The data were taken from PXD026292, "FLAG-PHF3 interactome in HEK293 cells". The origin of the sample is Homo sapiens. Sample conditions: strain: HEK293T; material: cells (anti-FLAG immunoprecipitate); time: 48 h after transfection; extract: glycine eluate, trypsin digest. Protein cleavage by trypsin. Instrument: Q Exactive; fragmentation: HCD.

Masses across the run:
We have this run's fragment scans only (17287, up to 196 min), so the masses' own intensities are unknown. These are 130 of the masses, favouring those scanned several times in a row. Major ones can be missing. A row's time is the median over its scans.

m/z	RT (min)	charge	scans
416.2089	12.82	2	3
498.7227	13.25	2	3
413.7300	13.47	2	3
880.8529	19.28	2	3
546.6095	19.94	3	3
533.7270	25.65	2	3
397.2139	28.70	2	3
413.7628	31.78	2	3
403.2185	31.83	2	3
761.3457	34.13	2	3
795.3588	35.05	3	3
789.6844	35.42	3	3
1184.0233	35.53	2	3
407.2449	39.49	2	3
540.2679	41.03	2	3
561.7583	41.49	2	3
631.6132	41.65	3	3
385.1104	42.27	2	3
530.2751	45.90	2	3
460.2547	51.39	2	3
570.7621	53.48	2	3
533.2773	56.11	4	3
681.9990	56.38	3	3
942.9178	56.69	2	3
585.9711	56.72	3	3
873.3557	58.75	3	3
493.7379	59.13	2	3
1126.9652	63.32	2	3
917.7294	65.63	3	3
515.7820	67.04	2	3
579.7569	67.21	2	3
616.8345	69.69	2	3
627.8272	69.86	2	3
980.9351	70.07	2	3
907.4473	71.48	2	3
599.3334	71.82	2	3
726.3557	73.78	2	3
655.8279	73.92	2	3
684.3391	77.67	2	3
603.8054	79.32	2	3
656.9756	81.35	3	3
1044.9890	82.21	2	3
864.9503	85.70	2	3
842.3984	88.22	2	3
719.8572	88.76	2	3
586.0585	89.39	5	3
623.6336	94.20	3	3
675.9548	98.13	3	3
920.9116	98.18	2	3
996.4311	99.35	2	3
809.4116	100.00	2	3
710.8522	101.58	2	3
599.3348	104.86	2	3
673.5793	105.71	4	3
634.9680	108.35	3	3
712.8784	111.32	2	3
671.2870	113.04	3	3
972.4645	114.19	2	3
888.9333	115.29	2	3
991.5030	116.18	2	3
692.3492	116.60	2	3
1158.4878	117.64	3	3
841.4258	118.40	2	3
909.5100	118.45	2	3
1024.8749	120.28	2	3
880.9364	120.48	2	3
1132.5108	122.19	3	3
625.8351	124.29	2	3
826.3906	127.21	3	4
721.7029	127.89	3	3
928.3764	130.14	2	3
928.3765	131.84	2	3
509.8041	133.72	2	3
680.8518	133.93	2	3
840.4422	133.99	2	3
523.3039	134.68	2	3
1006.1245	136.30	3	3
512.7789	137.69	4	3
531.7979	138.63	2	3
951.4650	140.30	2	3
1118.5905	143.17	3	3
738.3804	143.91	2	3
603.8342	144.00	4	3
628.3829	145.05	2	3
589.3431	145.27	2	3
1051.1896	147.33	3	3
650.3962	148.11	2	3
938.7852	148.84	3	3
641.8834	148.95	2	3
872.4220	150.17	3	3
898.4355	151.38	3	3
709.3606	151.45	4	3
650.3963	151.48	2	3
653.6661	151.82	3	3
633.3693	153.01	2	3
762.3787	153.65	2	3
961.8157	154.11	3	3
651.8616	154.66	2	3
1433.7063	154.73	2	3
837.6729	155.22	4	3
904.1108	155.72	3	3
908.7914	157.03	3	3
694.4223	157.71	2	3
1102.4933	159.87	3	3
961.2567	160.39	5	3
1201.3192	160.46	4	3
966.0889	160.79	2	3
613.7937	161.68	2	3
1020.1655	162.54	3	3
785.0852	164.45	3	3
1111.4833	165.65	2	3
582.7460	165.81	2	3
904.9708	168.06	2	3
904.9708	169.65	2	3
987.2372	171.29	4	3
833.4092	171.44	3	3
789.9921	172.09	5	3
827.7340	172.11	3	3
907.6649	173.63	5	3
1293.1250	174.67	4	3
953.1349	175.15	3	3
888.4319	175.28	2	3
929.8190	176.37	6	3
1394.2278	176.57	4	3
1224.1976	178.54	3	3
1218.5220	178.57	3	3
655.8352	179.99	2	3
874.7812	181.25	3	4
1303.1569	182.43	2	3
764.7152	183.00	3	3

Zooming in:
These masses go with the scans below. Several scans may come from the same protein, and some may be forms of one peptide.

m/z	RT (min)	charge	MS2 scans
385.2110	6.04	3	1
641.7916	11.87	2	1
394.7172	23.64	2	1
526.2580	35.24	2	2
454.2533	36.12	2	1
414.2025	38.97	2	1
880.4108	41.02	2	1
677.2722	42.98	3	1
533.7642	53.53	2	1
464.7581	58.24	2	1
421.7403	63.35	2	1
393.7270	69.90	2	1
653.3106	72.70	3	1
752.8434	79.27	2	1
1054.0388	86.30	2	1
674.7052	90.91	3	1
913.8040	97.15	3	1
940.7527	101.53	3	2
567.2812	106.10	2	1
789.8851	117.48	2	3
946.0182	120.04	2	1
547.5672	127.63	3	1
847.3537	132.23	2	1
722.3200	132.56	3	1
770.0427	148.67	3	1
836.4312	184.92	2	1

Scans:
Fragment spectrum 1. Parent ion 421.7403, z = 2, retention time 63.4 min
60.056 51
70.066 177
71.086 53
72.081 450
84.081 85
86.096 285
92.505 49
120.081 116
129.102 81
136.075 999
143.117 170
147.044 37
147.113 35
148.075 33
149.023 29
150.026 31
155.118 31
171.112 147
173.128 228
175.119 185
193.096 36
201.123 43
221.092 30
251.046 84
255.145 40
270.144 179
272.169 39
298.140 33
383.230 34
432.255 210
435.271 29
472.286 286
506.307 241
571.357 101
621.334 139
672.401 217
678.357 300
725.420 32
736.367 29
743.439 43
Peak labels:
70.066: immonium P
86.096: immonium L/I
175.119: y(1)
255.145: y(2)-NH3
270.144: b(3)
272.169: y(2)
472.286: y(4)
725.420: y(7)-H2O
743.439: y(7)
ID: [+42.0106]-GLGTLSPR - 99%
Source protein: Tolloid-like protein 1 (TLL1, O43897)

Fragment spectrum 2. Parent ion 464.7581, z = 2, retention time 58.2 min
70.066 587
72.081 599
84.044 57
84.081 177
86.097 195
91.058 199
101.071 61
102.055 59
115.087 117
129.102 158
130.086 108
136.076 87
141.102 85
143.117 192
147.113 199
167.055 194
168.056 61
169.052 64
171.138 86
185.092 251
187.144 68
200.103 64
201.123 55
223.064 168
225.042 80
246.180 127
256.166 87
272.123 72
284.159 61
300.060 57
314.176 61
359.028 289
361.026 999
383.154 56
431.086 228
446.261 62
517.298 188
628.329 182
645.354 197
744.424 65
Peak labels:
72.081: immonium V
84.044: immonium E-H2O
84.081: immonium K-NH3
101.071: immonium Q
102.055: immonium E
129.102: y(1)-H2O
130.086: y(1)-NH3
147.113: y(1)
185.092: b(2)
246.180: y(2)
256.166: a(3)
272.123: int. AAE
284.159: b(3)
314.176: y(6)-H2O++
446.261: y(4)
517.298: y(5)
628.329: y(6)-NH3
645.354: y(6)
744.424: y(7)
ID: [+42.0106]-AAVQAAEVK - 99%
Source protein: Lysine--tRNA ligase (KARS1, Q15046)

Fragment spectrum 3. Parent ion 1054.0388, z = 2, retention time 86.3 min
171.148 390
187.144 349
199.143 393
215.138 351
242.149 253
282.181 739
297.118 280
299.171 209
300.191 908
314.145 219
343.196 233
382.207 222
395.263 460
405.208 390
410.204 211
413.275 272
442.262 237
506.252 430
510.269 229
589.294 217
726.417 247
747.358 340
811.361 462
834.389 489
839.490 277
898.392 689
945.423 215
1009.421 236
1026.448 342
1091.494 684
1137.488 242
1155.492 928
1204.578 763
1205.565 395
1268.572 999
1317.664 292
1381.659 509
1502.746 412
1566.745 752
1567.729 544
Peak labels:
171.148: a(2)
187.144: int. TL-CO
199.143: b(2)
215.138: int. TL
242.149: int. LQ
282.181: b(3)-H2O
299.171: int. LQG
300.191: b(3)
314.145: int. QGQ
343.196: int. TLQ
395.263: b(4)-H2O
405.208: y(5)
413.275: b(4)
442.262: int. VTLQ
506.252: y(6)
589.294: y(7)-CH4SO
726.417: b(7)
747.358: y(9)-CH4SO
811.361: y(9)
834.389: y(10)-CH4SO
839.490: b(8)
898.392: y(10)
1009.421: y(11)-NH3
1026.448: y(11)
1091.494: y(12)-CH4SO
1137.488: y(12)-H2O
1155.492: y(12)
1204.578: y(13)-CH4SO
1268.572: y(13)
1317.664: y(14)-CH4SO
1381.659: y(14)
1502.746: y(16)-CH4SO
1566.745: y(16)
ID: VVTLQGQIIEQSGTM[+15.9949]TGGGSK - 99%
Source protein: Structural maintenance of chromosomes protein 4 (SMC4, Q9NTJ3)

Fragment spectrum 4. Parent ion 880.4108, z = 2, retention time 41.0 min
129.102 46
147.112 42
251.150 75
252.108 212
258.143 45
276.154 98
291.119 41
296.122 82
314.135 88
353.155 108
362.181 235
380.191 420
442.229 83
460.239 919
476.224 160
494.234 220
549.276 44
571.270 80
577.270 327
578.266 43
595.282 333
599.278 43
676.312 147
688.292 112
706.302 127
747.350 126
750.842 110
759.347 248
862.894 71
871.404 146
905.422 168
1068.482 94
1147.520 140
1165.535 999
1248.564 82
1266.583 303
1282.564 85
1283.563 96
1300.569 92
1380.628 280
Peak labels:
129.102: y(1)-H2O
147.112: y(1)
251.150: int. LH
252.108: int. HN
258.143: y(2)-H2O
276.154: y(2)
296.122: int. SEP-H2O
314.135: int. SEP
353.155: int. HNT
362.181: b(3)-H2O
380.191: b(3)
442.229: y(4)-H2O
460.239: y(4)
476.224: b(4)-H2O
494.234: b(4)
571.270: y(5)-H2O
577.270: b(5)-H2O
595.282: b(5)
676.312: y(6)
747.350: y(7)
759.347: y(14)++
871.404: precursor-H2O++
905.422: y(9)
1068.482: y(10)
1147.520: y(11)-H2O
1165.535: y(11)
1248.564: y(12)-H2O
1266.583: y(12)
1282.564: b(12)-H2O
1283.563: b(12)-H2O isotope
1300.569: b(12)
1380.628: y(13)
ID: ELHNTPYGTASEPSEK - 99%
Source protein: BTB/POZ domain-containing protein KCTD5 (KCTD5, Q9NXV2)

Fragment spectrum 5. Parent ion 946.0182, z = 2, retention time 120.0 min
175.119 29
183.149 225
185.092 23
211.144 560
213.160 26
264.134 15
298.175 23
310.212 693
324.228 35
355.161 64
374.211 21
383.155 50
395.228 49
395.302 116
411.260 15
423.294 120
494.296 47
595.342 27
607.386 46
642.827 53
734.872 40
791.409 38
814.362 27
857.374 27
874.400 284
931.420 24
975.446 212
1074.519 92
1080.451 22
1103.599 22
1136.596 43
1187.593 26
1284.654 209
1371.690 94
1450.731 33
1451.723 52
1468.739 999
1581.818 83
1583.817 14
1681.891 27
Peak labels:
175.119: y(1)
183.149: a(2)
185.092: int. PS
211.144: b(2)
213.160: int. LV
298.175: int. LPS
310.212: b(3)
395.228: int. LPSP
395.302: a(4)
411.260: int. PLVT
423.294: b(4)
494.296: int. PSPLV
595.342: int. PSPLVT
607.386: b(6)
642.827: y(12)++
734.872: y(14)++
791.409: y(15)++
857.374: y(8)-NH3
874.400: y(8)
975.446: y(9)
1074.519: y(10)
1187.593: y(11)
1284.654: y(12)
1371.690: y(13)
1450.731: y(14)-H2O
1451.723: y(14)-NH3
1468.739: y(14)
1581.818: y(15)
ID: PLVLPSPLVTPGSNSQER - 99%
Source protein: Serine/threonine-protein phosphatase 1 regulatory subunit 10 (PPP1R10, Q96QC0)

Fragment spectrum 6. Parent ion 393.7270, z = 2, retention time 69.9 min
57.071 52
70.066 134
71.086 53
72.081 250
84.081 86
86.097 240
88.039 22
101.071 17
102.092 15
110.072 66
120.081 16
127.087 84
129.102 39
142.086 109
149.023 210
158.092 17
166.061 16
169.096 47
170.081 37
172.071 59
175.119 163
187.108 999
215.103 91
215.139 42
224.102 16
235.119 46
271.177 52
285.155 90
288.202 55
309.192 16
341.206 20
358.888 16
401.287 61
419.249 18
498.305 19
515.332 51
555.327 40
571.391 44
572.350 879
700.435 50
Peak labels:
72.081: immonium V
86.097: immonium L/I
88.039: a(1)
158.092: y(1)-NH3
172.071: int. GN
175.119: y(1)
187.108: a(2)
215.103: b(2)
271.177: y(2)-NH3
285.155: int. GNL
288.202: y(2)
401.287: y(3)
498.305: y(4)-NH3
515.332: y(4)
555.327: y(5)-NH3
572.350: y(5)
ID: DVGNLLR - 99%
Source protein: Structural maintenance of chromosomes protein 4 (SMC4, Q9NTJ3)

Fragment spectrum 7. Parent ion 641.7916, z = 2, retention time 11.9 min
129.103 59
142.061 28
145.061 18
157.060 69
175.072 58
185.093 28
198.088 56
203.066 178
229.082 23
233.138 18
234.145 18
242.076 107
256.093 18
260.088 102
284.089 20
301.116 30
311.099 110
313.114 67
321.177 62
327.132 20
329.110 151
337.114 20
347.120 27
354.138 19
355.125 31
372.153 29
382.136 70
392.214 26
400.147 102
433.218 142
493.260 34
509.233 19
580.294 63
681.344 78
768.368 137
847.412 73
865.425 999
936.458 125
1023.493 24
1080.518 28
Peak labels:
129.103: y(1)-H2O
145.061: int. GS
175.072: a(2)
185.093: int. PS
203.066: b(2)
234.145: y(2)
242.076: b(3)-H2O
260.088: b(3)
321.177: y(3)
329.110: b(4)-H2O
347.120: b(4)
392.214: y(4)
400.147: b(5)-H2O
433.218: y(9)++
493.260: y(5)
580.294: y(6)
681.344: y(7)
768.368: y(8)
847.412: y(9)-H2O
865.425: y(9)
936.458: y(10)
1023.493: y(11)
1080.518: y(12)
ID: SDGSAPSTSTASSK - 99%
Source protein: RNA-binding protein 15 (RBM15, Q96T37)

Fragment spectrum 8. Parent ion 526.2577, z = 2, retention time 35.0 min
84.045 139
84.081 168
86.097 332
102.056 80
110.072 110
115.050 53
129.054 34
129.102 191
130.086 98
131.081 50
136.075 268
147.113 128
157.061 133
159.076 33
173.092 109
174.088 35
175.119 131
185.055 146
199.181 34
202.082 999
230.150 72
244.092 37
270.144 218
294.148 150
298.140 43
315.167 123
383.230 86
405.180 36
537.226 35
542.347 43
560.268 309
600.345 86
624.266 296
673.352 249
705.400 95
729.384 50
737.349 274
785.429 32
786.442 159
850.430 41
Peak labels:
84.045: immonium E-H2O
84.081: immonium K-NH3
86.097: immonium L/I
102.056: immonium E
129.102: y(1)-H2O
130.086: y(1)-NH3
147.113: y(1)
174.088: a(2)
185.055: b(2)-NH3
202.082: b(2)
230.150: y(2)-CH4SO
244.092: int. NE
294.148: y(2)
298.140: b(3)-NH3
315.167: b(3)
405.180: y(3)-H2O
560.268: y(5)-CH4SO
624.266: y(5)
673.352: y(6)-CH4SO
737.349: y(6)
850.430: y(7)
ID: SNILSNEM[+15.9949]K - 99%
Source protein: Structural maintenance of chromosomes protein 4 (SMC4, Q9NTJ3)

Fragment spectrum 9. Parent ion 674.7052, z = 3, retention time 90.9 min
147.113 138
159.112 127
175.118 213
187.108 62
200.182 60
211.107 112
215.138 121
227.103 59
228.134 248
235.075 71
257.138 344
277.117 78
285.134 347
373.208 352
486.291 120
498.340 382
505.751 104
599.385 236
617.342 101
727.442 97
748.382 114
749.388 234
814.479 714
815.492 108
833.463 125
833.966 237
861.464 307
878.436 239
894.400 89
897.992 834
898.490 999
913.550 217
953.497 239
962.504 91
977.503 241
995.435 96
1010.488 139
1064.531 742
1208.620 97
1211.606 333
Peak labels:
175.118: y(1)
211.107: b(2)-NH3
228.134: b(2)
498.340: y(4)
505.751: b(9)++
599.385: y(5)
727.442: y(6)
814.479: y(7)
833.463: y(15)++
833.966: y(15)++ isotope
897.992: y(16)++
898.490: y(16)++ isotope
913.550: y(8)
953.497: y(17)-NH3++
1010.488: b(9)
1208.620: b(11)
ID: VQEAARPEEVVSQTPLLR - 99%
Source protein: PHD and RING finger domain-containing protein 1 (PHRF1, Q9P1Y6)

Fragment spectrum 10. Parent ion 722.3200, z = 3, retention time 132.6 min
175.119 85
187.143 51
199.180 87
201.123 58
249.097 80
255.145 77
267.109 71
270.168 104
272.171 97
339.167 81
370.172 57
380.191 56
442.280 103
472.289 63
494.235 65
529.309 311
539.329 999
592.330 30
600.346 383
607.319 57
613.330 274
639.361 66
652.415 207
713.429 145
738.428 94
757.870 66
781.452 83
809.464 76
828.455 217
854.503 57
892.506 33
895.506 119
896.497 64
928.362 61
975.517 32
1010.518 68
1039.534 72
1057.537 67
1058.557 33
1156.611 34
Peak labels:
175.119: y(1)
249.097: b(2)-H2O
267.109: b(2)
380.191: b(3)
472.289: y(4)
494.235: b(4)
529.309: y(5)
600.346: y(6)
607.319: b(5)
713.429: y(7)
828.455: y(8)
928.362: b(8)
975.517: y(9)
ID: EHINLGC[+45.9877]DM[+15.9949]DFDIAGPSIR - 99%
Source protein: Non-selective voltage-gated ion channel VDAC1 (VDAC1, P21796)
Likely co-fragmented peptide: LLQFHVATM[+15.9949]VDNELPGLPR (3+, m/z 722.72): y(2) 272.171, y(4) 442.280, y(5) 539.329, b(5) 639.361, y(6) 652.415, b(6) 738.428, y(7) 781.452, b(7) 809.464, y(9) 1010.518, b(10) 1156.611

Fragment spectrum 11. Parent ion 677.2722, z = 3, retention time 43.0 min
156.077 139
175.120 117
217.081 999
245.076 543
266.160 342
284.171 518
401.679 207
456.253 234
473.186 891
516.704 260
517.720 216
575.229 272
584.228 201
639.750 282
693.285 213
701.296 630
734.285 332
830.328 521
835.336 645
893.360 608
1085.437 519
Peak labels:
217.081: a(2)
245.076: b(2)
266.160: y(2)-H2O
284.171: y(2)
456.253: y(4)
473.186: b(7)++
516.704: b(8)++
639.750: b(10)-H2O++
693.285: b(5)
734.285: y(6)
830.328: b(6)
835.336: y(7)
893.360: y(14)++
1085.437: y(9)
ID: DEYERHN[+0.9840]SYTC[+45.9877]EATHK - 95%

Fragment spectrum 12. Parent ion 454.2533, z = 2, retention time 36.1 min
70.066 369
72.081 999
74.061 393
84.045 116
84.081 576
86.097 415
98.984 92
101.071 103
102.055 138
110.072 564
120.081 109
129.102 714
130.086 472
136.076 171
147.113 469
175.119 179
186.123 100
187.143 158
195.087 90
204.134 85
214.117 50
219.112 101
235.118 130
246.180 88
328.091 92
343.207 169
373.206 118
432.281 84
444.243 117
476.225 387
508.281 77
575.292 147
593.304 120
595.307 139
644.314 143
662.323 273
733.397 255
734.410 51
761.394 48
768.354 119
Peak labels:
72.081: immonium V
84.081: immonium K-NH3
120.081: immonium F
129.102: y(1)-H2O
130.086: y(1)-NH3
147.113: y(1)
246.180: y(2)
432.281: y(4)
476.225: b(4)
575.292: b(5)
644.314: b(6)-H2O
662.323: b(6)
733.397: a(7)
761.394: b(7)
ID: RFGDVSVK - 98%
Source protein: RNA-binding protein 15 (RBM15, Q96T37)

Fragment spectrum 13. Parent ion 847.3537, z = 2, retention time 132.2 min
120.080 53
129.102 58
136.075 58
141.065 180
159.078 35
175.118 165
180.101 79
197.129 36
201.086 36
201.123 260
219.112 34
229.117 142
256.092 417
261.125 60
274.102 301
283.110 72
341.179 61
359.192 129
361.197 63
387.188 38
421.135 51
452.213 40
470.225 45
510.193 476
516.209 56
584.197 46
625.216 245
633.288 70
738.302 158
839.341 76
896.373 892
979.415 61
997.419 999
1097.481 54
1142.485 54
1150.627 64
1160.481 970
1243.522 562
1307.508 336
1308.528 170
Peak labels:
136.075: immonium Y
141.065: b(2)-H2O
159.078: b(2)
175.118: y(1)
201.123: int. DI-CO
229.117: int. DI
256.092: b(3)-H2O
261.125: int. IM[+15.9949]
274.102: b(3)
359.192: a(4)
361.197: y(2)
387.188: b(4)
470.225: b(5)-CH4SO
510.193: y(3)
516.209: b(5)-H2O
625.216: y(4)
633.288: b(6)-CH4SO
738.302: y(5)
896.373: y(7)
979.415: y(8)-H2O
997.419: y(8)
1160.481: y(9)
1243.522: y(10)-CH4SO
1307.508: y(10)
ID: GTDIM[+15.9949]YTGTLDC[+45.9877]WR - 99%
Source protein: ADP/ATP translocase 2 (SLC25A5, P05141)

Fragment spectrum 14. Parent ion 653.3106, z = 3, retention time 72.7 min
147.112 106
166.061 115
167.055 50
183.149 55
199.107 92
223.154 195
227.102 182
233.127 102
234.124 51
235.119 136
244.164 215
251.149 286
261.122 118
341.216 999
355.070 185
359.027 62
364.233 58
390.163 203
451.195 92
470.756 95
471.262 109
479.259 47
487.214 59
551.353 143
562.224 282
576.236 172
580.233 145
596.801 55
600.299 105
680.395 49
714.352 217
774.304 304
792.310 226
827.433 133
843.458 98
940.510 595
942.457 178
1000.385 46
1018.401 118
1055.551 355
Peak labels:
147.112: y(1)
199.107: int. EP-CO
227.102: int. EP
233.127: int. PY-CO
235.119: int. PH
244.164: y(2)
261.122: int. PY
341.216: y(3)
390.163: int. EPY
451.195: b(4)
470.756: y(8)++
471.262: y(8)++ isotope
487.214: int. PEPY
551.353: y(5)
562.224: b(5)-H2O
576.236: int. PHEPD
580.233: b(5)
600.299: int. PYEPI
680.395: y(6)
774.304: b(7)-H2O
792.310: b(7)
843.458: y(7)
940.510: y(8)
1000.385: b(9)-H2O
1018.401: b(9)
ID: ESPHEPDPEPYEPIPPK - 99%
Source protein: Serine/threonine-protein phosphatase 1 regulatory subunit 10 (PPP1R10, Q96QC0)

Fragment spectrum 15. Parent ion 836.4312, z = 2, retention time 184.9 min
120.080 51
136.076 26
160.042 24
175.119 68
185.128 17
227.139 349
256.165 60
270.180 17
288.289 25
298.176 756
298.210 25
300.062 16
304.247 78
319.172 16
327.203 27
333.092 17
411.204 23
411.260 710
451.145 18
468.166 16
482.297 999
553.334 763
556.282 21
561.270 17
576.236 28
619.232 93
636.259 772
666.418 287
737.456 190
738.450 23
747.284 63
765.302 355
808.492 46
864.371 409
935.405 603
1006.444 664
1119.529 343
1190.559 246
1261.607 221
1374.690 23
Peak labels:
175.119: y(1)
185.128: int. LA
227.139: b(2)
256.165: int. ALA
270.180: a(3)
298.176: b(3)
298.210: int. LAL
319.172: y(3)
327.203: int. ALAA
411.260: b(4)
451.145: y(4)-NH3
468.166: y(4)
482.297: b(5)
553.334: b(6)
619.232: y(6)-NH3
636.259: y(6)
666.418: b(7)
737.456: b(8)
747.284: y(7)-H2O
765.302: y(7)
808.492: b(9)
864.371: y(8)
935.405: y(9)
1006.444: y(10)
1119.529: y(11)
1190.559: y(12)
1261.607: y(13)
1374.690: y(14)
ID: [+42.0106]-ALALAALAAVEPAC[+45.9877]GSR - 99%
Source protein: NEDD4 family-interacting protein 1 (NDFIP1, Q9BT67)

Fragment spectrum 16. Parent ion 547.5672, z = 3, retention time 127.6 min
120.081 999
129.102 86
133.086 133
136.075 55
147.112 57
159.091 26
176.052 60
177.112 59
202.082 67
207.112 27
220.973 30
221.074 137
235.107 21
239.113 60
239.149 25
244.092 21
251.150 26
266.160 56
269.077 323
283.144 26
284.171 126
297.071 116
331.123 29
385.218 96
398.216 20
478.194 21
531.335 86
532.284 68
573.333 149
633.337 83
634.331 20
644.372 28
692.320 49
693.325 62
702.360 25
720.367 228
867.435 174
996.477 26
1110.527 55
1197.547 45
Peak labels:
120.081: immonium F
129.102: y(1)-H2O
147.112: y(1)
202.082: int. SN
207.112: int. FS-CO
235.107: int. FS
239.113: int. TH
244.092: int. NE
266.160: y(2)-H2O
269.077: a(2)
284.171: y(2)
297.071: b(2)
331.123: int. SNE
385.218: y(3)
478.194: int. FSNE
532.284: y(4)
633.337: y(5)
702.360: y(6)-H2O
720.367: y(6)
867.435: y(7)
996.477: y(8)
1110.527: y(9)
1197.547: y(10)
ID: FC[+45.9877]FSNEFSTFTHK - 99%
Source protein: Isoform 2 of TIR domain-containing adapter molecule 2 (TICAM2, Q86XR7-2) (or a close relative)

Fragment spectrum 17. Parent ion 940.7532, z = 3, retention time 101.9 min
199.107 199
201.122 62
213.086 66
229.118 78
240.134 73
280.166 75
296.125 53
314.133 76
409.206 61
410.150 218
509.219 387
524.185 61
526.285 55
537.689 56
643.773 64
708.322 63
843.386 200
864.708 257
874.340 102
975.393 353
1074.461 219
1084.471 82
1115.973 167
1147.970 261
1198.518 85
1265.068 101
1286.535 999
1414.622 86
Peak labels:
199.107: int. PT
201.122: a(2)
213.086: int. DP
229.118: b(2)
296.125: int. DPT-H2O
314.133: int. DPT
409.206: b(4)-H2O
410.150: y(4)
509.219: y(5)
524.185: int. TM[+15.9949]M[+15.9949]Q
526.285: b(5)
643.773: y(12)++
864.708: y(23)+++
874.340: y(8)
975.393: y(9)
1074.461: y(10)
1147.970: y(20)++
1286.535: y(12)
1414.622: y(13)
ID: IDPTVTM[+15.9949]M[+15.9949]QVEEKPDVTYSDVGGC[+45.9877]K - 90%
Source protein: 26S proteasome regulatory subunit 7 (PSMC2, P35998)

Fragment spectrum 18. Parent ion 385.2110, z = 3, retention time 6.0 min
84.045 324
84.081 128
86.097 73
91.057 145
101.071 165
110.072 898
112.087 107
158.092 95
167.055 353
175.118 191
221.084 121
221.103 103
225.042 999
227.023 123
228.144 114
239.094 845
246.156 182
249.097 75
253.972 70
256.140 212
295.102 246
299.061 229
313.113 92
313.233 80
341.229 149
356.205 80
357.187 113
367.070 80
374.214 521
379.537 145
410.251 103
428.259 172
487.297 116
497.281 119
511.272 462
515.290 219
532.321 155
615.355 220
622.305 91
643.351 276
Peak labels:
84.045: immonium Q-NH3
86.097: immonium L/I
101.071: immonium Q
110.072: immonium H
112.087: immonium R-NH3
158.092: y(1)-NH3
175.118: y(1)
228.144: b(2)
246.156: y(2)
256.140: y(4)++
313.233: a(3)
341.229: b(3)
356.205: y(3)-H2O
357.187: y(3)-NH3
374.214: y(3)
379.537: precursor-NH3+++
410.251: b(4)-H2O
428.259: b(4)
487.297: a(5)
497.281: b(5)-H2O
511.272: y(4)
515.290: b(5)
615.355: a(6)
622.305: y(5)-NH3
643.351: b(6)
ID: RALSSQHQAR - 99%
Source protein: Endoplasmic reticulum chaperone BiP (HSPA5, P11021)

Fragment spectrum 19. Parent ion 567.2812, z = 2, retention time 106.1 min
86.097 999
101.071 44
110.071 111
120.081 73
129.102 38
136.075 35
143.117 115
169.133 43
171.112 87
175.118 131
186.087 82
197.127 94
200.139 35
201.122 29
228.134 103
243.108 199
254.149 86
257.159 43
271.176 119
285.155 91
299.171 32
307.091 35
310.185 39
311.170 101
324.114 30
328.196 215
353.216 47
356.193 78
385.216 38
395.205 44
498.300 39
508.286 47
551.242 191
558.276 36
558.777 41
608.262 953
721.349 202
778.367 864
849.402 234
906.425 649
Peak labels:
86.097: immonium L/I
143.117: int. GI-CO
171.112: int. GI
175.118: y(1)
186.087: int. GAG
200.139: a(3)
228.134: b(3)
257.159: a(4)
285.155: b(4)
299.171: int. GIGA
307.091: y(2)-NH3
324.114: y(2)
328.196: a(5)
356.193: b(5)
395.205: b(6)-H2O
508.286: b(7)-H2O
551.242: y(5)
558.276: precursor-H2O++
558.777: precursor-H2O++ isotope
608.262: y(6)
721.349: y(7)
778.367: y(8)
849.402: y(9)
906.425: y(10)
ID: GGIGAGLGGGLC[+45.9877]R - 99%
Source protein: BTB/POZ domain-containing protein KCTD5 (KCTD5, Q9NXV2)

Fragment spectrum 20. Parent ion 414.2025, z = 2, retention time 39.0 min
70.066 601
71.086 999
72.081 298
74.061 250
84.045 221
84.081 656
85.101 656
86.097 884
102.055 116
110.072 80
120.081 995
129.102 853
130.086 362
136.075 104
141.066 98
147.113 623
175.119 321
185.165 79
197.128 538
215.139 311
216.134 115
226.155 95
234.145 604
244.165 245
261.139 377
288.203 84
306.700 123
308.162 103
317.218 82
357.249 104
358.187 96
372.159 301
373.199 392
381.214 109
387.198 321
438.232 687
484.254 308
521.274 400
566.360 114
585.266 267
Peak labels:
84.045: immonium E-H2O
84.081: immonium K-NH3
86.097: immonium L/I
102.055: a(1)
120.081: immonium F
129.102: y(1)-H2O
130.086: y(1)-NH3
147.113: y(1)
215.139: a(2)
216.134: y(2)-H2O
234.145: y(2)
372.159: b(3)-H2O
381.214: y(3)
438.232: y(4)
521.274: y(5)-CH4SO
585.266: y(5)
ID: ELM[+15.9949]GFSK - 99%
Source protein: Structural maintenance of chromosomes protein 4 (SMC4, Q9NTJ3)

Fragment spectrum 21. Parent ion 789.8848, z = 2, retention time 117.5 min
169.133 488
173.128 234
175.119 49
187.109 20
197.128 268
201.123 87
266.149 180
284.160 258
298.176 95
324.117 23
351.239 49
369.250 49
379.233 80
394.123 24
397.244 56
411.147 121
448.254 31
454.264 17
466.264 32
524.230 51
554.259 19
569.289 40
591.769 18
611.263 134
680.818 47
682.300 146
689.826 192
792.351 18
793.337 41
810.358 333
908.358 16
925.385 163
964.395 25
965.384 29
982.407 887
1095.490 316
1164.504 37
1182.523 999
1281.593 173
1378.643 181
Peak labels:
169.133: int. PV-CO
173.128: a(2)
175.119: y(1)
187.109: int. VS
197.128: int. PV
201.123: b(2)
266.149: int. PVS-H2O
284.160: int. PVS
298.176: b(3)
324.117: y(2)
369.250: a(4)
379.233: b(4)-H2O
394.123: y(3)-NH3
397.244: b(4)
411.147: y(3)
454.264: int. PVSLG
466.264: b(5)-H2O
524.230: y(4)
569.289: int. PVSLGD
591.769: y(11)++
611.263: y(5)
680.818: y(13)-H2O++
682.300: y(6)
689.826: y(13)++
792.351: y(7)-H2O
793.337: y(7)-NH3
810.358: y(7)
908.358: y(8)-NH3
925.385: y(8)
964.395: y(9)-H2O
965.384: y(9)-NH3
982.407: y(9)
1095.490: y(10)
1164.504: y(11)-H2O
1182.523: y(11)
1281.593: y(12)
1378.643: y(13)
ID: SLPVSLGDQASISC[+45.9877]R - 99%

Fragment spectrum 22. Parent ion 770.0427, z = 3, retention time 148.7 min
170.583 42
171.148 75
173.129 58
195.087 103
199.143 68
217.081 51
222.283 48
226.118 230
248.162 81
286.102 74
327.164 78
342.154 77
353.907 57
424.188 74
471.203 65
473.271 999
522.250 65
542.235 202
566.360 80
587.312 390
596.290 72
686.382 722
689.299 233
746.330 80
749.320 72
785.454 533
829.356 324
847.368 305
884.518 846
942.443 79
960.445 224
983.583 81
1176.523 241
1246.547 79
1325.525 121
Peak labels:
171.148: int. VV-CO
195.087: b(2)
199.143: int. VV
217.081: int. TD
226.118: int. PQ
248.162: y(2)
327.164: int. PQT
342.154: b(3)
424.188: b(8)++
471.203: b(4)
473.271: y(4)
522.250: b(10)-H2O++
542.235: b(5)
587.312: y(5)
686.382: y(6)
689.299: b(6)
746.330: b(7)
785.454: y(7)
829.356: b(8)-H2O
847.368: b(8)
884.518: y(8)
942.443: b(9)-H2O
960.445: b(9)
983.583: y(9)
1176.523: b(11)
1325.525: b(12)
ID: GHFEAFGTLTDC[+45.9877]VVVVNPQTK - 99%
Source protein: Heterogeneous nuclear ribonucleoprotein A0 (HNRNPA0, Q13151)

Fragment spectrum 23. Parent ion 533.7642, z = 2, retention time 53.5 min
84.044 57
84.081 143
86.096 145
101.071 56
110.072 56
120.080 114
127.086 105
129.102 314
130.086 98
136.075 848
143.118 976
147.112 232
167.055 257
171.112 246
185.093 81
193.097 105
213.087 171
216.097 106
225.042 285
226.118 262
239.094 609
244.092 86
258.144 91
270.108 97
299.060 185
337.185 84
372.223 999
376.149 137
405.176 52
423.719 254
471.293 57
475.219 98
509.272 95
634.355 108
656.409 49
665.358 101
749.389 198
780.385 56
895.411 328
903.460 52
Peak labels:
84.044: immonium Q-NH3
84.081: immonium K-NH3
101.071: immonium Q
129.102: y(1)-H2O
130.086: y(1)-NH3
136.075: immonium Y
147.112: y(1)
193.097: a(2)
258.144: y(2)-NH3
270.108: int. GPD
372.223: y(3)
376.149: int. PDY
423.719: y(7)++
471.293: y(4)
475.219: int. PDYV
634.355: y(5)
749.389: y(6)
903.460: y(8)
ID: YGPDYVPQK - 99%
Source protein: Methylcytosine dioxygenase TET2 (TET2, Q6N021)
Likely co-fragmented peptide: AVDDGVNTFK (2+, m/z 533.26): b(2) 171.112, y(4) 509.272, y(6) 665.358, y(7) 780.385, y(8) 895.411

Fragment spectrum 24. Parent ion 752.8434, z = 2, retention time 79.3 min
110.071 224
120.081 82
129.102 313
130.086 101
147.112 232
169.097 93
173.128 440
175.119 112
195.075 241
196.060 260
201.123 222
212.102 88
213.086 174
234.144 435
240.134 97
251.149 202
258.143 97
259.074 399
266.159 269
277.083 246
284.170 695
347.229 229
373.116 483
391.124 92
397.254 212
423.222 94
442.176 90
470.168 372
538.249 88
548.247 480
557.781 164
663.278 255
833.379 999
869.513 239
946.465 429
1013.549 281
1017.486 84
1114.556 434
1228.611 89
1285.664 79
Peak labels:
110.071: immonium H
129.102: y(1)-H2O
130.086: y(1)-NH3
147.112: y(1)
169.097: int. PA
212.102: int. NP
213.086: b(2)-CH4SO
251.149: int. LH
259.074: b(2)-H2O
266.159: y(2)-H2O
277.083: b(2)
284.170: y(2)
373.116: b(3)-H2O
391.124: b(3)
397.254: y(3)
470.168: b(4)-H2O
548.247: y(4)
557.781: y(10)++
663.278: y(5)
833.379: y(7)
946.465: y(8)
1017.486: y(9)
1114.556: y(10)
1228.611: y(11)
ID: EM[+15.9949]NPALGIDC[+47.9847]LHK - 90%
Source protein: T-complex protein 1 subunit epsilon (CCT5, P48643)

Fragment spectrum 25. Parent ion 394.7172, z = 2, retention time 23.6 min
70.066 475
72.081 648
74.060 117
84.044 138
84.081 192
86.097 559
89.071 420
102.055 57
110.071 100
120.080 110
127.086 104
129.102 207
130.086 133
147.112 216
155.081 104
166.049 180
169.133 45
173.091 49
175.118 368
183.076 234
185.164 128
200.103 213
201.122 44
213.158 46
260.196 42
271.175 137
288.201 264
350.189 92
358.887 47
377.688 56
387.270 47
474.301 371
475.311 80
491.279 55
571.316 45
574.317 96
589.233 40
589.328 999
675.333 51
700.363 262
Peak labels:
72.081: immonium V
84.044: immonium Q-NH3
86.097: immonium L/I
175.118: y(1)
183.076: b(2)-NH3
185.164: int. VL-CO
200.103: b(2)
213.158: int. VL
271.175: y(2)-NH3
288.201: y(2)
350.189: y(6)-H2O++
387.270: y(3)
474.301: y(4)
571.316: y(5)-H2O
589.328: y(5)
700.363: y(6)-NH3
ID: AQDSVLR - 99%
Source protein: Structural maintenance of chromosomes protein 4 (SMC4, Q9NTJ3)

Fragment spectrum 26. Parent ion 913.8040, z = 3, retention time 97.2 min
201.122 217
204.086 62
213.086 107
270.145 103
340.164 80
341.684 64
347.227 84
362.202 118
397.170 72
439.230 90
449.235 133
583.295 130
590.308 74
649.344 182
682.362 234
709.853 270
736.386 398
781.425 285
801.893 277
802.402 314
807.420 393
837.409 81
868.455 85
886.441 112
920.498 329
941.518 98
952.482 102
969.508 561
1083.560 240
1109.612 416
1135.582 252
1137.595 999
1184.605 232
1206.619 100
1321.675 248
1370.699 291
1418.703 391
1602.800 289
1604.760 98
Peak labels:
201.122: int. SL
213.086: int. PD
270.145: int. TPA
341.684: b(6)++
362.202: y(3)
397.170: int. PSPD
449.235: y(4)
583.295: b(5)
649.344: y(6)
682.362: b(6)
709.853: y(14)++
736.386: y(7)
781.425: b(7)
801.893: y(16)++
802.402: y(16)++ isotope
807.420: y(8)
837.409: y(17)++
868.455: b(8)
920.498: y(9)
952.482: b(9)-NH3
969.508: b(9)
1135.582: y(11)
1137.595: b(11)
1184.605: y(24)-NH3++
1206.619: y(12)
1321.675: b(13)
1418.703: y(14)
1602.800: y(16)
ID: RTPNNVVSTPAPSPDASQLASSLSSQK - 99%
Source protein: LIM domain only protein 7 (LMO7, Q8WWI1)

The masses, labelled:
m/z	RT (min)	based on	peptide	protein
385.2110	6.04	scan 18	RALSSQHQAR	HSPA5
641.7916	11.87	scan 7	SDGSAPSTSTASSK	RBM15
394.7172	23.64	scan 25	AQDSVLR	SMC4
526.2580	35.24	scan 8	SNILSNEM[+15.9949]K	SMC4
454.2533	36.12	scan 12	RFGDVSVK	RBM15
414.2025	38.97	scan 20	ELM[+15.9949]GFSK	SMC4
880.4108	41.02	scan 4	ELHNTPYGTASEPSEK	KCTD5
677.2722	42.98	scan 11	DEYERHN[+0.9840]SYTC[+45.9877]EATHK	-
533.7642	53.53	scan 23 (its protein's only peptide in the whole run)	YGPDYVPQK	TET2 (rests on one peptide)
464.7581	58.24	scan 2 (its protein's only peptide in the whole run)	[+42.0106]-AAVQAAEVK	KARS1 (rests on one peptide)
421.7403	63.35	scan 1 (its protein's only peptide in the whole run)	[+42.0106]-GLGTLSPR	TLL1 (rests on one peptide)
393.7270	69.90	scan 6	DVGNLLR	SMC4
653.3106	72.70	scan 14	ESPHEPDPEPYEPIPPK	PPP1R10
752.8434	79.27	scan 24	EM[+15.9949]NPALGIDC[+47.9847]LHK	CCT5
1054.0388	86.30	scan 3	VVTLQGQIIEQSGTM[+15.9949]TGGGSK	SMC4
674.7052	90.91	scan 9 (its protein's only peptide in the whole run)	VQEAARPEEVVSQTPLLR	PHRF1 (rests on one peptide)
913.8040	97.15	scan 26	RTPNNVVSTPAPSPDASQLASSLSSQK	LMO7
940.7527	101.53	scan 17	IDPTVTM[+15.9949]M[+15.9949]QVEEKPDVTYSDVGGC[+45.9877]K	PSMC2
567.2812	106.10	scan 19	GGIGAGLGGGLC[+45.9877]R	KCTD5
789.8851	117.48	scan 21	SLPVSLGDQASISC[+45.9877]R	-
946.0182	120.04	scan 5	PLVLPSPLVTPGSNSQER	PPP1R10
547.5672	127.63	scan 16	FC[+45.9877]FSNEFSTFTHK	TICAM2 (or a close relative)
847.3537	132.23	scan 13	GTDIM[+15.9949]YTGTLDC[+45.9877]WR	SLC25A5
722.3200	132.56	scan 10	EHINLGC[+45.9877]DM[+15.9949]DFDIAGPSIR	VDAC1
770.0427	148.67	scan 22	GHFEAFGTLTDC[+45.9877]VVVVNPQTK	HNRNPA0
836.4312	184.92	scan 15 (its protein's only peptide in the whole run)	[+42.0106]-ALALAALAAVEPAC[+45.9877]GSR	NDFIP1 (rests on one peptide)

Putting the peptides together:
- Scans 3, 6, 8, 20 and 25: 5 peptides of Structural maintenance of chromosomes protein 4 (SMC4, Q9NTJ3). These scans cover residues 208-214, 355-363, 484-490, 737-757 and 937-943 of its 1288 residues.
- Scans 4 and 19: 2 peptides of BTB/POZ domain-containing protein KCTD5 (KCTD5, Q9NXV2). These scans cover residues 14-26 and 208-223 of its 234 residues.
- Scans 5 and 14: 2 peptides of Serine/threonine-protein phosphatase 1 regulatory subunit 10 (PPP1R10, Q96QC0). These scans cover residues 466-483 and 502-518 of its 940 residues.
- Scans 7 and 12: 2 peptides of RNA-binding protein 15 (RBM15, Q96T37). These scans cover residues 196-203 and 749-762 of its 977 residues.